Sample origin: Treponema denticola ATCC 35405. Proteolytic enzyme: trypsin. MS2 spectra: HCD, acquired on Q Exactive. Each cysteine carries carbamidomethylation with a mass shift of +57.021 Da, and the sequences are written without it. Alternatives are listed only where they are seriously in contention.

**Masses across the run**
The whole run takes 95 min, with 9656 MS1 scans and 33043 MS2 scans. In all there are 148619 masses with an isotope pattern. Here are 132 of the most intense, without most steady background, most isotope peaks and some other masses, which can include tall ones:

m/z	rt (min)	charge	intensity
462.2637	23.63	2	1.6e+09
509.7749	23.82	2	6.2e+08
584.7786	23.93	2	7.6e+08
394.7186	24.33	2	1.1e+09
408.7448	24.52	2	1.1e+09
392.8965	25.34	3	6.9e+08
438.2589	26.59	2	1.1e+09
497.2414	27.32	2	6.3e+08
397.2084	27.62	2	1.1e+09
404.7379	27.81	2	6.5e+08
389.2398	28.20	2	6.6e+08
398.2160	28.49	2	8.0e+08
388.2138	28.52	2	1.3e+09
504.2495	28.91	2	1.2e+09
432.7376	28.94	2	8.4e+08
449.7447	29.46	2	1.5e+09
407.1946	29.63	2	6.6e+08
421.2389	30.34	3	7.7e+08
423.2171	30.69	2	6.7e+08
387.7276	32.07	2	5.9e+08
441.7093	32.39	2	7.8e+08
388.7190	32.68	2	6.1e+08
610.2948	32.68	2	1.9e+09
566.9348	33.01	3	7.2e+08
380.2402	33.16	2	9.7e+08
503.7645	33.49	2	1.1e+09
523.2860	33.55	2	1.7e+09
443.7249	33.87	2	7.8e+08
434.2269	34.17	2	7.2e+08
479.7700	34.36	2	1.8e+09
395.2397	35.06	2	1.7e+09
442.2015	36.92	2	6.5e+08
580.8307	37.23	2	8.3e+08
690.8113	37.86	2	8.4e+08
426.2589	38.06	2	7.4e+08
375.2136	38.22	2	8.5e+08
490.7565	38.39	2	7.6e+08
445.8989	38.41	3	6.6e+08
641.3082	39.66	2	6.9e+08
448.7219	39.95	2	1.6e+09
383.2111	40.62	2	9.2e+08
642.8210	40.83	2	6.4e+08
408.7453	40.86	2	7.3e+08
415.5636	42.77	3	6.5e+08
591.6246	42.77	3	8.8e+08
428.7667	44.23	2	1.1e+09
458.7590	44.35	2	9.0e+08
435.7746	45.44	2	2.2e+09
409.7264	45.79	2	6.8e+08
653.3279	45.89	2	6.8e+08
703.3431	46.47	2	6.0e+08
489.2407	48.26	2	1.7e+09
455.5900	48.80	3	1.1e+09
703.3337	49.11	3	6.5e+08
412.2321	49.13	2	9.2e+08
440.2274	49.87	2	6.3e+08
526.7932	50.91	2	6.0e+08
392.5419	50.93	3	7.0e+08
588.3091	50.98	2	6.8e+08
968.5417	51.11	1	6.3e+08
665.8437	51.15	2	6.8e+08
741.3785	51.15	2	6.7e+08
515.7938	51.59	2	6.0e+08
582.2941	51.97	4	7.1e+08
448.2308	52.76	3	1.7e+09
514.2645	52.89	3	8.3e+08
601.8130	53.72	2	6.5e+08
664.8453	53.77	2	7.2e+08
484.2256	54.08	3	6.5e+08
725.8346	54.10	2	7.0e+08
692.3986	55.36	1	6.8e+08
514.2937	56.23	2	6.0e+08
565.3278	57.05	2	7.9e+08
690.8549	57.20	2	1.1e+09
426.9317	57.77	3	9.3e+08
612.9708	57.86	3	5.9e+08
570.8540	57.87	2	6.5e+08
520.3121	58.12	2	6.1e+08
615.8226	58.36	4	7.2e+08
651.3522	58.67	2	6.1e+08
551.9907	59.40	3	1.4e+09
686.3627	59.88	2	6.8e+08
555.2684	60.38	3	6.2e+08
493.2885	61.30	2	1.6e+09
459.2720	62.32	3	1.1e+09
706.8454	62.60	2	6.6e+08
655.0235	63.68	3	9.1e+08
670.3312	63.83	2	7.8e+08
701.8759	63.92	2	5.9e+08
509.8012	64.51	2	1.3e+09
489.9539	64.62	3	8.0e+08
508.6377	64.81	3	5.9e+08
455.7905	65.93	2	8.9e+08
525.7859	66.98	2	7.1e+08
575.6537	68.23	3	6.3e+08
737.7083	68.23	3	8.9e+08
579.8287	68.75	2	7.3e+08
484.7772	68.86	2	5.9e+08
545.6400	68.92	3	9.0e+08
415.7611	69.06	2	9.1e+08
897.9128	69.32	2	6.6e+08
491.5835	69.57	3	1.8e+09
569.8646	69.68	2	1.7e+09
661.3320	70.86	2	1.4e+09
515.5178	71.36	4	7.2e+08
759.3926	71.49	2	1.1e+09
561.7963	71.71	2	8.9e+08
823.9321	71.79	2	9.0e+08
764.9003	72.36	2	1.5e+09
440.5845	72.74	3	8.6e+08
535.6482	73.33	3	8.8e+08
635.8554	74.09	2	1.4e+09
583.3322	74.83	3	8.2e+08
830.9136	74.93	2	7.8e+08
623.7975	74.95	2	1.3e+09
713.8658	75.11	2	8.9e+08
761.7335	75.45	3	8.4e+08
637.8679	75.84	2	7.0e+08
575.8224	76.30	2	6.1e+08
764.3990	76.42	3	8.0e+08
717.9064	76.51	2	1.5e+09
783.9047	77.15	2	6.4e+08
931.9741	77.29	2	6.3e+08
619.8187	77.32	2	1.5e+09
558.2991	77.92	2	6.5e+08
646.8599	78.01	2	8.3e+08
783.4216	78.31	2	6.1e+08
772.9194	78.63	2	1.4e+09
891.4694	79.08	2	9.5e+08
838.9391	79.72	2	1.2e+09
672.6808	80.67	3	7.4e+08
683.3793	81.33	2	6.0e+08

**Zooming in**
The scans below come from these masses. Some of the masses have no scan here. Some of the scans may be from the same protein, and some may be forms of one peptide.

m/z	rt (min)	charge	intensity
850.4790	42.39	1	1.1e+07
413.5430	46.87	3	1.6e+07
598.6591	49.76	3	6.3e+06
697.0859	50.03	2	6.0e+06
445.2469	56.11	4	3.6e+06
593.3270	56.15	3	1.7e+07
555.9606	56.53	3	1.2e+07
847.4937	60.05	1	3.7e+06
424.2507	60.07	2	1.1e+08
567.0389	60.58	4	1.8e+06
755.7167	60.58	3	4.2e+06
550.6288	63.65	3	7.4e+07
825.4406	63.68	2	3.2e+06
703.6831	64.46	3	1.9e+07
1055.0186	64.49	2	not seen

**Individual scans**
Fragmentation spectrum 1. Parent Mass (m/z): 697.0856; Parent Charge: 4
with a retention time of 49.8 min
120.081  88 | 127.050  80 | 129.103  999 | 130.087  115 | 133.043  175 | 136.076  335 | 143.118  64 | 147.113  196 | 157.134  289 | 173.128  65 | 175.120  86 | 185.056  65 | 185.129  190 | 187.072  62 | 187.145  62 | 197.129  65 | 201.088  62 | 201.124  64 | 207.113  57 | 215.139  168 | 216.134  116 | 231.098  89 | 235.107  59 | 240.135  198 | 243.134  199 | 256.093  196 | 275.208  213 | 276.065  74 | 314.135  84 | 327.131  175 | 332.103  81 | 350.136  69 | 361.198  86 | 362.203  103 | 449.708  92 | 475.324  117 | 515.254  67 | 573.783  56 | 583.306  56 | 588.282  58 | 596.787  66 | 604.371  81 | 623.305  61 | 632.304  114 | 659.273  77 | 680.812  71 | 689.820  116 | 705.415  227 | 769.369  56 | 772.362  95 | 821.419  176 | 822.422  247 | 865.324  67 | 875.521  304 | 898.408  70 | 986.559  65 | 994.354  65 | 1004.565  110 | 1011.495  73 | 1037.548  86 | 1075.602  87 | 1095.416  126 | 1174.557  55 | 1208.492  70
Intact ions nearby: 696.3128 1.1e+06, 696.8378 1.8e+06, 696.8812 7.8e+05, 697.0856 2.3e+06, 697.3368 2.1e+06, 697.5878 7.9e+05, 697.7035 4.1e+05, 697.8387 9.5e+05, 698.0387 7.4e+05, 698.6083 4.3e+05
Best hit: EKGSTFHEIYADCGNAEGLTETVKK via the M+1 peak 98%
Source protein: 3-oxoacyl-[acyl-carrier-protein] reductase (fabG, Q73Q46)
Fragment annotation: {"120.08": "immonium F", "129.10": "y1-H2O", "130.09": "y1-NH3", "133.04": "immonium C(cam)", "136.08": "immonium Y", "147.11": "y1", "240.14": "b2-H2O", "275.21": "y2", "332.10": "int CGN", "350.14": "int YAD", "449.71": "b8-H2O++", "475.32": "y4", "515.25": "b9++", "596.79": "b10++", "604.37": "y5", "623.31": "b11-H2O++", "632.30": "b11++", "680.81": "b12-H2O++", "689.82": "b12++", "705.42": "y6", "769.37": "b7-H2O", "875.52": "y8", "898.41": "b8-H2O", "986.56": "y9-H2O", "1004.57": "y9", "1011.50": "b9-H2O", "1075.60": "y10", "1174.56": "b10-H2O"}

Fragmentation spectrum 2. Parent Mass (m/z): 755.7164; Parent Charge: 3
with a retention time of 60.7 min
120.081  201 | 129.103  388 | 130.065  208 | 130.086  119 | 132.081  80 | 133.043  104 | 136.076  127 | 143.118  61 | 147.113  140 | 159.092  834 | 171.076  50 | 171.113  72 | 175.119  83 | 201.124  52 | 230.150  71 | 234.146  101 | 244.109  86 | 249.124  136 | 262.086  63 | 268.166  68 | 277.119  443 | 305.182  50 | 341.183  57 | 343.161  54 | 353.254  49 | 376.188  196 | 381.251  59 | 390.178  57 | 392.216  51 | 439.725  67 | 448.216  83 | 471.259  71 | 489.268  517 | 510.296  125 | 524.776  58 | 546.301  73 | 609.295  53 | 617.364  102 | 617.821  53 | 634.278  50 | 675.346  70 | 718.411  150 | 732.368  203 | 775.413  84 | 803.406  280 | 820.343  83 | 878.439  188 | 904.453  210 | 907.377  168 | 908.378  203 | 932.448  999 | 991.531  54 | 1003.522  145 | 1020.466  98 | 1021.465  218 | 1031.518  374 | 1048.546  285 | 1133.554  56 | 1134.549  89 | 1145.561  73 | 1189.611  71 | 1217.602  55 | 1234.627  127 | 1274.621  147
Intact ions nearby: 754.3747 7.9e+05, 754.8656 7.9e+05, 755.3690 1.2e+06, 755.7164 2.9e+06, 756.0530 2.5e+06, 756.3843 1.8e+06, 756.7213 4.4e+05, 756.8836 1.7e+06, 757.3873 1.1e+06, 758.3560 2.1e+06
Best hit: RFIEEGAEVWGLCTKPSASK 99%
Source protein: 3-oxoacyl-[acyl-carrier-protein] reductase (fabG, Q73Q46)
Fragment annotation: {"120.08": "immonium F", "129.10": "y1-H2O", "130.09": "y1-NH3", "133.04": "immonium C(cam)", "143.12": "int GL-CO", "147.11": "y1", "159.09": "immonium W", "171.11": "int GL", "230.15": "int TK", "234.15": "y2", "244.11": "int WG", "262.09": "int CT", "305.18": "y3", "343.16": "int PSAS", "392.22": "y4", "439.73": "y8++", "471.26": "y5-H2O", "489.27": "y5", "524.78": "y10++", "546.30": "b4", "617.36": "y6", "617.82": "y11++", "675.35": "b5", "718.41": "y7", "732.37": "b6", "775.41": "a7", "803.41": "b7", "878.44": "y8", "904.45": "a8", "932.45": "b8", "991.53": "y9", "1003.52": "a9", "1031.52": "b9", "1048.55": "y10", "1217.60": "b10", "1234.63": "y11", "1274.62": "b11"}

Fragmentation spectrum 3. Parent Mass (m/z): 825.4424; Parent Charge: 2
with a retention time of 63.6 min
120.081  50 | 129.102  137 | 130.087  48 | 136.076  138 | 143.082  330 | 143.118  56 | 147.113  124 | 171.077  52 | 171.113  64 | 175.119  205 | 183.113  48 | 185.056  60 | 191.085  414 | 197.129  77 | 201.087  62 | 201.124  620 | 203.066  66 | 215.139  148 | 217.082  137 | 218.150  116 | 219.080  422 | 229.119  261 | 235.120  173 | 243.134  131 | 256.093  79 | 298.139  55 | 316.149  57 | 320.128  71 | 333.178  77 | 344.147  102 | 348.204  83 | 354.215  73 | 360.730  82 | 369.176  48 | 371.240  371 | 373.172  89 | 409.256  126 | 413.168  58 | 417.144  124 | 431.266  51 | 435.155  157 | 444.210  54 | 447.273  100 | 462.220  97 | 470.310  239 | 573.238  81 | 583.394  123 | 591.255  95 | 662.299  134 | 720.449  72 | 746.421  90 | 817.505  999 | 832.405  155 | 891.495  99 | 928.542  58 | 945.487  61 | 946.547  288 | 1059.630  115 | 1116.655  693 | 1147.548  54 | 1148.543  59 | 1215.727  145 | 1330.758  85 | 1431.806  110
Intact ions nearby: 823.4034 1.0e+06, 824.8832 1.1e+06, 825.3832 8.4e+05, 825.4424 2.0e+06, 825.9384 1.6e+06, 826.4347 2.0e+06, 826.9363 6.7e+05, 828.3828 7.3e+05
Best hit: SMTDVGIEPHIVPVR 99%
Source protein: Peptidase T (pepT, Q73P74)
Fragment annotation: {"143.12": "int GI-CO", "171.11": "int GI", "175.12": "y1", "191.09": "a2", "197.13": "int VP", "215.14": "int IE-CO", "217.08": "int TD", "219.08": "b2", "235.12": "int PH", "243.13": "int IE", "298.14": "int TDV-H2O", "316.15": "int TDV", "320.13": "b3", "348.20": "int PHI", "354.22": "y3-NH3", "371.24": "y3", "373.17": "int TDVG", "409.26": "y7++", "417.14": "b4-H2O", "435.16": "b4", "447.27": "int PHIV", "470.31": "y4", "573.24": "b6-H2O", "583.39": "y5", "720.45": "y6", "817.51": "y7", "928.54": "y8-H2O", "946.55": "y8", "1059.63": "y9", "1116.66": "y10", "1215.73": "y11", "1330.76": "y12", "1431.81": "y13"}
Probably co-isolated: DLDSASDLGLAEEDAK (2+, m/z 824.88): y1 147.11, y2 218.15, b2 229.12, y3 333.18, b3 344.15, y4 462.22, y6 662.30, y8 832.41, y9 945.49, y11 1147.55

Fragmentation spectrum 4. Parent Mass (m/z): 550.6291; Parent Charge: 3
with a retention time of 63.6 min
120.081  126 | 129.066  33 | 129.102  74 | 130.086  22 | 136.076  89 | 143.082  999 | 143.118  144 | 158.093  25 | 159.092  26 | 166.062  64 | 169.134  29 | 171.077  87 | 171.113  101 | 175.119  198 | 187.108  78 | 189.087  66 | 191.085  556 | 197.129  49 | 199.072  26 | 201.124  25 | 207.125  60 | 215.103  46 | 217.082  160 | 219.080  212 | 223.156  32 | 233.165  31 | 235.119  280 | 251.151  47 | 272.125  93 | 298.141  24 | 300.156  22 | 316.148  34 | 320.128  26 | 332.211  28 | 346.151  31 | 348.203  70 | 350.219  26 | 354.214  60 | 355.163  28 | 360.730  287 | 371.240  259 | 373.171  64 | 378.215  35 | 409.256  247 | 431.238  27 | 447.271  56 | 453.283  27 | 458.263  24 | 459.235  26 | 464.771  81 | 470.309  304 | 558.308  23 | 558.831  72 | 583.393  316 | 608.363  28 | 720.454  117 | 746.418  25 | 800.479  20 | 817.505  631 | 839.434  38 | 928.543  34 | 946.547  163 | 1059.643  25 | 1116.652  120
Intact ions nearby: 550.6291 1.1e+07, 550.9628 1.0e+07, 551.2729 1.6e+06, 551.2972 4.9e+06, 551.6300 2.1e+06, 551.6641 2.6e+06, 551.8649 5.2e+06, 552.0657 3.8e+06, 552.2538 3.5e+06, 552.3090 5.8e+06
The same neutral mass as scan 3, in a different charge state and at about the same time. Recurring here: that scan's y3, y4, y5, y6, y7, y7++, y8 and y10.
Best hit: SMTDVGIEPHIVPVR 99%
Source protein: Peptidase T (pepT, Q73P74)
Fragment annotation: {"143.12": "int GI-CO", "158.09": "y1-NH3", "169.13": "int VP-CO", "171.11": "int GI", "175.12": "y1", "187.11": "int DV-CO", "189.09": "int TD-CO", "191.09": "a2", "197.13": "int VP", "199.07": "int TD-H2O", "207.13": "int PH-CO", "215.10": "int DV", "217.08": "int TD", "219.08": "b2", "223.16": "int HI-CO", "235.12": "int PH", "251.15": "int HI", "272.13": "int DVG", "298.14": "int TDV-H2O", "300.16": "int GIE", "316.15": "int TDV", "320.13": "b3", "348.20": "int PHI", "350.22": "int HIV", "354.21": "y3-NH3", "360.73": "y6++", "371.24": "y3", "373.17": "int TDVG", "409.26": "y7++", "447.27": "int PHIV", "453.28": "y4-NH3", "464.77": "y8-H2O++", "470.31": "y4", "558.83": "y10++", "583.39": "y5", "608.36": "y11++", "720.45": "y6", "800.48": "y7-NH3", "817.51": "y7", "928.54": "y8-H2O", "946.55": "y8", "1116.65": "y10"}

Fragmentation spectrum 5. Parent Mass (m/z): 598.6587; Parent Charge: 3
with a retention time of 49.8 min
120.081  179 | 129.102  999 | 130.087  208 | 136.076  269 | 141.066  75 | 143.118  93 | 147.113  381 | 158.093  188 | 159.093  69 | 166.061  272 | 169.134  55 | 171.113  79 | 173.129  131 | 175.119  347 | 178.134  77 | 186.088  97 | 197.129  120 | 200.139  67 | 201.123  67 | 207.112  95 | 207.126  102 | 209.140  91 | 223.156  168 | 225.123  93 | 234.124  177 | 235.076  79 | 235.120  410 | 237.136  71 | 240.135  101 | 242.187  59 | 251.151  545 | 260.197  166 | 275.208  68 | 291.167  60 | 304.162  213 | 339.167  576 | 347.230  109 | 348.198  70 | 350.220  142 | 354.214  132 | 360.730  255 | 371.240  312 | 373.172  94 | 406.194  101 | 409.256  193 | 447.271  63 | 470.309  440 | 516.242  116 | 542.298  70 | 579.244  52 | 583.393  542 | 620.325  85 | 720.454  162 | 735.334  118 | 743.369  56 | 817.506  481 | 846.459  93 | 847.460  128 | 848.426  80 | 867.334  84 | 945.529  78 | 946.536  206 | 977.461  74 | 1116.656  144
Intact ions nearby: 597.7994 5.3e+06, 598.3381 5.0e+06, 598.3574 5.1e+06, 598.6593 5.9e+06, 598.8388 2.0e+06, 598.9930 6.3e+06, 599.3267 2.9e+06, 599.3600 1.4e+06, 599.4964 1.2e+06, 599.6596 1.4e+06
Against scan 3, the neutral mass is about 144.08 Da heavier. Shared peaks include that scan's y1, y3, y4, y5, y6, y7, y7++ and y10. Shifted by that mass: that scan's b4 to 579.24 (b5 here).
Best hit: KSM[+15.9949]TDVGIEPHIVPVR 99%
Source protein: Peptidase T (pepT, Q73P74)
Fragment annotation: {"158.09": "y1-NH3", "175.12": "y1", "350.22": "int HIV", "354.21": "y3-NH3", "360.73": "y6++", "371.24": "y3", "373.17": "int TDVG", "409.26": "y7++", "447.27": "int PHIV", "470.31": "y4", "579.24": "b5", "583.39": "y5", "720.45": "y6", "735.33": "b7", "817.51": "y7", "848.43": "b8", "977.46": "b9", "1116.66": "y10"}

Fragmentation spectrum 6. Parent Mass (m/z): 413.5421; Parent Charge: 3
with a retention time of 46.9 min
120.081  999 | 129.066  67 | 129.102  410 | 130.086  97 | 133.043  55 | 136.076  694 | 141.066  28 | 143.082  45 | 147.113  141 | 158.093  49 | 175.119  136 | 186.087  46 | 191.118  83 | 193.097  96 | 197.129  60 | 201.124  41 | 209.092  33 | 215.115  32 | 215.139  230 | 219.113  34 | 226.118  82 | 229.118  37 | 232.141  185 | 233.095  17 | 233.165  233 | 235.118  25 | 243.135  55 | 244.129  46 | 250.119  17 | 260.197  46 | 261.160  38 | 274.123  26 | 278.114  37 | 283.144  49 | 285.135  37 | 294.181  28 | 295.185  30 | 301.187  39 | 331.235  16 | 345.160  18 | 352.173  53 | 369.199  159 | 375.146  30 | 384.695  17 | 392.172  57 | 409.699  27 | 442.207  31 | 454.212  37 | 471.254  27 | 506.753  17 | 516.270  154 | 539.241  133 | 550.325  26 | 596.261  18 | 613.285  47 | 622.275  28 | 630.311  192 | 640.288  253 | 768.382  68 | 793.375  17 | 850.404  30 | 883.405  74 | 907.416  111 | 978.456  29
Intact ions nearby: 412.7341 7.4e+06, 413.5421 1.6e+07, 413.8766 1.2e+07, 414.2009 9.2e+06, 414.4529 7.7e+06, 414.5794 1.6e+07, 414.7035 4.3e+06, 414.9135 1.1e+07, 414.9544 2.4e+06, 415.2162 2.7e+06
Best hit: LFAGGYNFHGR 99%
Source protein: Peptidase T (pepT, Q73P74)
Fragment annotation: {"120.08": "immonium F", "129.07": "int AG", "136.08": "immonium Y", "158.09": "y1-NH3", "175.12": "y1", "186.09": "int AGG", "191.12": "int FA-CO", "215.12": "y2-NH3", "219.11": "int FA", "232.14": "y2", "233.17": "a2", "250.12": "int YN-CO", "261.16": "b2", "278.11": "int YN", "285.14": "int FH", "352.17": "y3-NH3", "369.20": "y3", "454.21": "y8++", "516.27": "y4", "613.29": "y5-NH3", "630.31": "y5", "793.38": "y6", "850.40": "y7", "907.42": "y8", "978.46": "y9"}

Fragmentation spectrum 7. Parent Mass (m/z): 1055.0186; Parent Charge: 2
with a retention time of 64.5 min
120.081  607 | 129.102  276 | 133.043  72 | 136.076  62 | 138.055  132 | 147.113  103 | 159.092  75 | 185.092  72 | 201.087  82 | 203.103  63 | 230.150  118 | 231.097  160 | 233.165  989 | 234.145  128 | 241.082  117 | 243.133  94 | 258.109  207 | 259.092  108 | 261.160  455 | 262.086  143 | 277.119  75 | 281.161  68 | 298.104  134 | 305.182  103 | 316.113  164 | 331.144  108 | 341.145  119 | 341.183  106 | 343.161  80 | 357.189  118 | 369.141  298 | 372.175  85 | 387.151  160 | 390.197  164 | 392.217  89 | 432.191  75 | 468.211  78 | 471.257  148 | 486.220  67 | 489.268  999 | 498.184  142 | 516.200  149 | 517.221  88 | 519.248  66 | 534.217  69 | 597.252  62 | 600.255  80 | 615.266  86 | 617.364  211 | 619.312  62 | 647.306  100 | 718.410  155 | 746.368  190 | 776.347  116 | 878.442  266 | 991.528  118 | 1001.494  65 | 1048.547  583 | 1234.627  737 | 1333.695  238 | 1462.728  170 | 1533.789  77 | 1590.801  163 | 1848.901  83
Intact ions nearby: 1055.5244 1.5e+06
Relative to scan 2, the neutral mass is about 156.10 Da lighter. The peaks in common include scan 2's y4, y5, y6, y7, y8, y9, y10 and y11. Shifted by that mass: scan 2's b5 to 519.25 (b4 here), b7 to 647.31 (b6 here), b8 to 776.35 (b7 here).
Best hit: FIEEGAEVWGLCTKPSASK 99%
Source protein: 3-oxoacyl-[acyl-carrier-protein] reductase (fabG, Q73Q46)
Fragment annotation: {"120.08": "immonium F", "129.10": "y1-H2O", "133.04": "immonium C(cam)", "147.11": "y1", "159.09": "immonium W", "185.09": "int PS", "201.09": "int AE", "230.15": "int TK", "231.10": "int EE-CO", "233.17": "a2", "234.15": "y2", "241.08": "int EE-H2O", "243.13": "int IE", "258.11": "int EGA", "259.09": "int EE", "261.16": "b2", "262.09": "int CT", "298.10": "int EEG-H2O", "305.18": "y3", "316.11": "int EEG", "331.14": "int GLC", "343.16": "int PSAS", "372.18": "int IEE", "387.15": "int EEGA", "392.22": "y4", "432.19": "int GLCT", "471.26": "y5-H2O", "489.27": "y5", "517.22": "int WGLC", "519.25": "b4", "617.36": "y6", "619.31": "a6", "647.31": "b6", "718.41": "y7", "776.35": "b7", "878.44": "y8", "991.53": "y9", "1048.55": "y10", "1234.63": "y11", "1333.70": "y12", "1462.73": "y13", "1533.79": "y14", "1590.80": "y15", "1848.90": "y17"}

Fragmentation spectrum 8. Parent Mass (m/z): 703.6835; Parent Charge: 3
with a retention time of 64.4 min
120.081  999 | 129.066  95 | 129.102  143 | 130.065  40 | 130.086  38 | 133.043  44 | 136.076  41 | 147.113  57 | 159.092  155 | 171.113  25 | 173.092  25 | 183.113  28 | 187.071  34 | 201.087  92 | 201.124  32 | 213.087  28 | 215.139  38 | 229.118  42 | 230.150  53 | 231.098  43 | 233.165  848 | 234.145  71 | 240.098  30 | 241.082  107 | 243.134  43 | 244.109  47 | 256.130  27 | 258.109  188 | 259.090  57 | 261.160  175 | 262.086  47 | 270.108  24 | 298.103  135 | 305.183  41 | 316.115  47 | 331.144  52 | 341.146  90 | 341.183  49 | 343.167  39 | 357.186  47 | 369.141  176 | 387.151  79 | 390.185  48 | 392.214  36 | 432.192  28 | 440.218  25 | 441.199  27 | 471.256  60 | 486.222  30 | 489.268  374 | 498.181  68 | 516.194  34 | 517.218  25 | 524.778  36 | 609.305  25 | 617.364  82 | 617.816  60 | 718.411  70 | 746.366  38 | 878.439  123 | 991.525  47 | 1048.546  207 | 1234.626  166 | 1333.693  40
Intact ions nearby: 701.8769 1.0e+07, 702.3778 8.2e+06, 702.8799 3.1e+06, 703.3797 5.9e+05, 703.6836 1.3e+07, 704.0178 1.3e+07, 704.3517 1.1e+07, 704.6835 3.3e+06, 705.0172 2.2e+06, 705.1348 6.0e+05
Same neutral mass as scan 7, at another charge and at about the same time. Shared peaks include scan 7's y5, y6, y7, y8, y9, y10, y11 and y12.
Best hit: FIEEGAEVWGLCTKPSASK 99%
Source protein: 3-oxoacyl-[acyl-carrier-protein] reductase (fabG, Q73Q46)
Fragment annotation: {"120.08": "immonium F", "129.07": "int GA", "129.10": "y1-H2O", "130.09": "y1-NH3", "133.04": "immonium C(cam)", "147.11": "y1", "159.09": "immonium W", "171.11": "int GL", "173.09": "int AE-CO", "187.07": "int EG", "201.09": "int AE", "201.12": "int EV-CO", "215.14": "int IE-CO", "229.12": "int EV", "230.15": "int TK", "231.10": "int EE-CO", "233.17": "a2", "234.15": "y2", "240.10": "int EGA-H2O", "241.08": "int EE-H2O", "243.13": "int IE", "244.11": "int WG", "256.13": "int PSA", "258.11": "int EGA", "259.09": "int EE", "261.16": "b2", "262.09": "int CT", "298.10": "int EEG-H2O", "305.18": "y3", "316.12": "int EEG", "331.14": "int GLC", "387.15": "int EEGA", "392.21": "y4", "432.19": "int GLCT", "471.26": "y5-H2O", "489.27": "y5", "524.78": "y10++", "609.31": "y11-NH3++", "617.36": "y6", "617.82": "y11++", "718.41": "y7", "878.44": "y8", "991.53": "y9", "1048.55": "y10", "1234.63": "y11", "1333.69": "y12"}

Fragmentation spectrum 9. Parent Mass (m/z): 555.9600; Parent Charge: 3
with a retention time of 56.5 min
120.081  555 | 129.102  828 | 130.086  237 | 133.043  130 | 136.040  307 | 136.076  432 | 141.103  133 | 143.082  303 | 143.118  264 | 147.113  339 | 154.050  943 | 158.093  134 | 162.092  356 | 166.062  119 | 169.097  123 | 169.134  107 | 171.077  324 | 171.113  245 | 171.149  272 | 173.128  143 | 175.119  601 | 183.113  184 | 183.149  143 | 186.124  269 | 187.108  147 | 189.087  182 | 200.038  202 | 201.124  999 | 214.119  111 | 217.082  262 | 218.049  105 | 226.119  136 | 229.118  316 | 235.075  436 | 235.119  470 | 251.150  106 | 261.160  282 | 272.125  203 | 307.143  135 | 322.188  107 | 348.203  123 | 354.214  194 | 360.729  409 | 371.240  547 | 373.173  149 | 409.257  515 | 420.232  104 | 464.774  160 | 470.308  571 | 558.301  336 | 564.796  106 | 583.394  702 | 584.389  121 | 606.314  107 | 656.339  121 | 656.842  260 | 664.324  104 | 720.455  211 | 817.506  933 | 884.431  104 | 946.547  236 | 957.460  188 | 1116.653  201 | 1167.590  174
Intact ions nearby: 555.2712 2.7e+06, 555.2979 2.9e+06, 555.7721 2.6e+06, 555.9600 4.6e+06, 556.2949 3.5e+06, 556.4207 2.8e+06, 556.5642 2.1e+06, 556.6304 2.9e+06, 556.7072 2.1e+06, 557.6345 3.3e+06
Compared with scan 3, the neutral mass is about 15.99 Da heavier. The peaks in common include that scan's y3, y4, y5, y6, y7, y7++, y8 and y10. Shifted by that mass: that scan's b2 to 235.08.
Best hit: SM[+15.9949]TDVGIEPHIVPVR 99%
Source protein: Peptidase T (pepT, Q73P74)
Fragment annotation: {"158.09": "y1-NH3", "171.08": "b2-CH4SO", "175.12": "y1", "186.12": "y3++", "235.08": "b2", "272.13": "b3-CH4SO", "348.20": "int PHI", "354.21": "y3-NH3", "360.73": "y6++", "371.24": "y3", "373.17": "int TDVG", "409.26": "y7++", "464.77": "y8-H2O++", "470.31": "y4", "583.39": "y5", "720.46": "y6", "817.51": "y7", "946.55": "y8", "1116.65": "y10"}

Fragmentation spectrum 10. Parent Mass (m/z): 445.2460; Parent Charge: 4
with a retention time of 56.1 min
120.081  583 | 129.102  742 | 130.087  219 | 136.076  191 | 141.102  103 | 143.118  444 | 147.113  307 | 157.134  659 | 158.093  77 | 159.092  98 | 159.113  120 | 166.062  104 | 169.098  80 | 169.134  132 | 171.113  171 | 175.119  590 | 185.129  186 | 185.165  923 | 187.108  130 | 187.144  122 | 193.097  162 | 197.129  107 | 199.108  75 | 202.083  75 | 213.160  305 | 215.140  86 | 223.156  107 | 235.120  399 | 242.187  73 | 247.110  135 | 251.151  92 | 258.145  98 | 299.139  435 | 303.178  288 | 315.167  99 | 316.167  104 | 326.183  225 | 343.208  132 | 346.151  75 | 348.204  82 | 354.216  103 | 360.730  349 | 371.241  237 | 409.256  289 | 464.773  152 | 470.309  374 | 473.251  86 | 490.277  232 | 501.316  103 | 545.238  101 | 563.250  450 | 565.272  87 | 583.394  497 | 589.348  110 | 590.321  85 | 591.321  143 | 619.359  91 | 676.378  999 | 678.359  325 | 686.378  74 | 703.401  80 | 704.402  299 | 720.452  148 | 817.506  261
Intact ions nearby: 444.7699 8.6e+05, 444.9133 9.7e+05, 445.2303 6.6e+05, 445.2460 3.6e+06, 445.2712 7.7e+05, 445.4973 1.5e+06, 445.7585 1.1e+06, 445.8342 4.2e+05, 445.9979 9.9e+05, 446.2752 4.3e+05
Compared with scan 5, this peptide measures about 16.00 Da lighter. The peaks in common include scan 5's y1, y3, y4, y5, y6, y6++, y7 and y7++. Moved by the same mass: that scan's b5 to 563.25.
Best hit: KSMTDVGIEPHIVPVR 90%
Source protein: Peptidase T (pepT, Q73P74)
Fragment annotation: {"158.09": "y1-NH3", "175.12": "y1", "199.11": "b2-NH3", "348.20": "int PHI", "354.22": "y3-NH3", "360.73": "y6++", "371.24": "y3", "409.26": "y7++", "464.77": "y8-H2O++", "470.31": "y4", "545.24": "b5-H2O", "563.25": "b5", "583.39": "y5", "720.45": "y6", "817.51": "y7"}

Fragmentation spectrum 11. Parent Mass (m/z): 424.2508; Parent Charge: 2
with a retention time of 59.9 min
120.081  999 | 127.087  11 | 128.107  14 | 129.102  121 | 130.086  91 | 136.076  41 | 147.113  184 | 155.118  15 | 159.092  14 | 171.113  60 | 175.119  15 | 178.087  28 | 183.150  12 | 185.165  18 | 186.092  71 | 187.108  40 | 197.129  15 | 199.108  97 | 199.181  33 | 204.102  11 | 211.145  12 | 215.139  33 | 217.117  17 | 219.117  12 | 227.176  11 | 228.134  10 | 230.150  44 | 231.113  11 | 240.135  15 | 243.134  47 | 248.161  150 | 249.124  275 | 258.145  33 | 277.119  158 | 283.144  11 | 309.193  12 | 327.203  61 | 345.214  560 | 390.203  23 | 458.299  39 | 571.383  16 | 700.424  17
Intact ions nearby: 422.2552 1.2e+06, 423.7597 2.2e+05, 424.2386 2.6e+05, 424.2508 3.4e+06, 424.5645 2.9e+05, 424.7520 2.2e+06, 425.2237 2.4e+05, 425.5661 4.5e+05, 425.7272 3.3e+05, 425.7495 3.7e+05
Best hit: FELIPTK 99%
Source protein: Peptidase T (pepT, Q73P74)
Fragment annotation: {"120.08": "immonium F", "129.10": "y1-H2O", "130.09": "y1-NH3", "147.11": "y1", "171.11": "int PT-CO", "183.15": "int IP-CO", "199.11": "int PT", "199.18": "int LI-CO", "211.15": "int IP", "215.14": "int EL-CO", "227.18": "int LI", "230.15": "y2-H2O", "243.13": "int EL", "248.16": "y2", "249.12": "a2", "277.12": "b2", "327.20": "y3-H2O", "345.21": "y3", "390.20": "b3", "458.30": "y4", "571.38": "y5", "700.42": "y6"}

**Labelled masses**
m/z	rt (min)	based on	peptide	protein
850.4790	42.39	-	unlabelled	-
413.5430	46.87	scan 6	LFAGGYNFHGR	pepT
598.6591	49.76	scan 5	KSM[+15.9949]TDVGIEPHIVPVR	pepT
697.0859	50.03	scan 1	EKGSTFHEIYADCGNAEGLTETVKK via the M+1 peak	fabG
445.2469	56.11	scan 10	KSMTDVGIEPHIVPVR	pepT
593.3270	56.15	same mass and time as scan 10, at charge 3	KSMTDVGIEPHIVPVR	pepT
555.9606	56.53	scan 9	SM[+15.9949]TDVGIEPHIVPVR	pepT
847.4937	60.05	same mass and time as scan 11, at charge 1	FELIPTK	pepT
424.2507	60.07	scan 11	FELIPTK	pepT
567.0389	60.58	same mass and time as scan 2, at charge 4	RFIEEGAEVWGLCTKPSASK	fabG
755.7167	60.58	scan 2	RFIEEGAEVWGLCTKPSASK	fabG
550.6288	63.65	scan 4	SMTDVGIEPHIVPVR	pepT
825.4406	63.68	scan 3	SMTDVGIEPHIVPVR	pepT
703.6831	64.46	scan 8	FIEEGAEVWGLCTKPSASK	fabG
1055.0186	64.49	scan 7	FIEEGAEVWGLCTKPSASK	fabG

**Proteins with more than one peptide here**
- Scans 1, 2, 7 and 8: 3 peptides of 3-oxoacyl-[acyl-carrier-protein] reductase (fabG, Q73Q46). These scans cover residues 24-43 and 52-76 of its 247 residues.
- Scans 3, 4, 5, 6, 9, 10 and 11: 4 peptides of Peptidase T (pepT, Q73P74). These scans cover residues 333-348 and 366-383 of its 401 residues.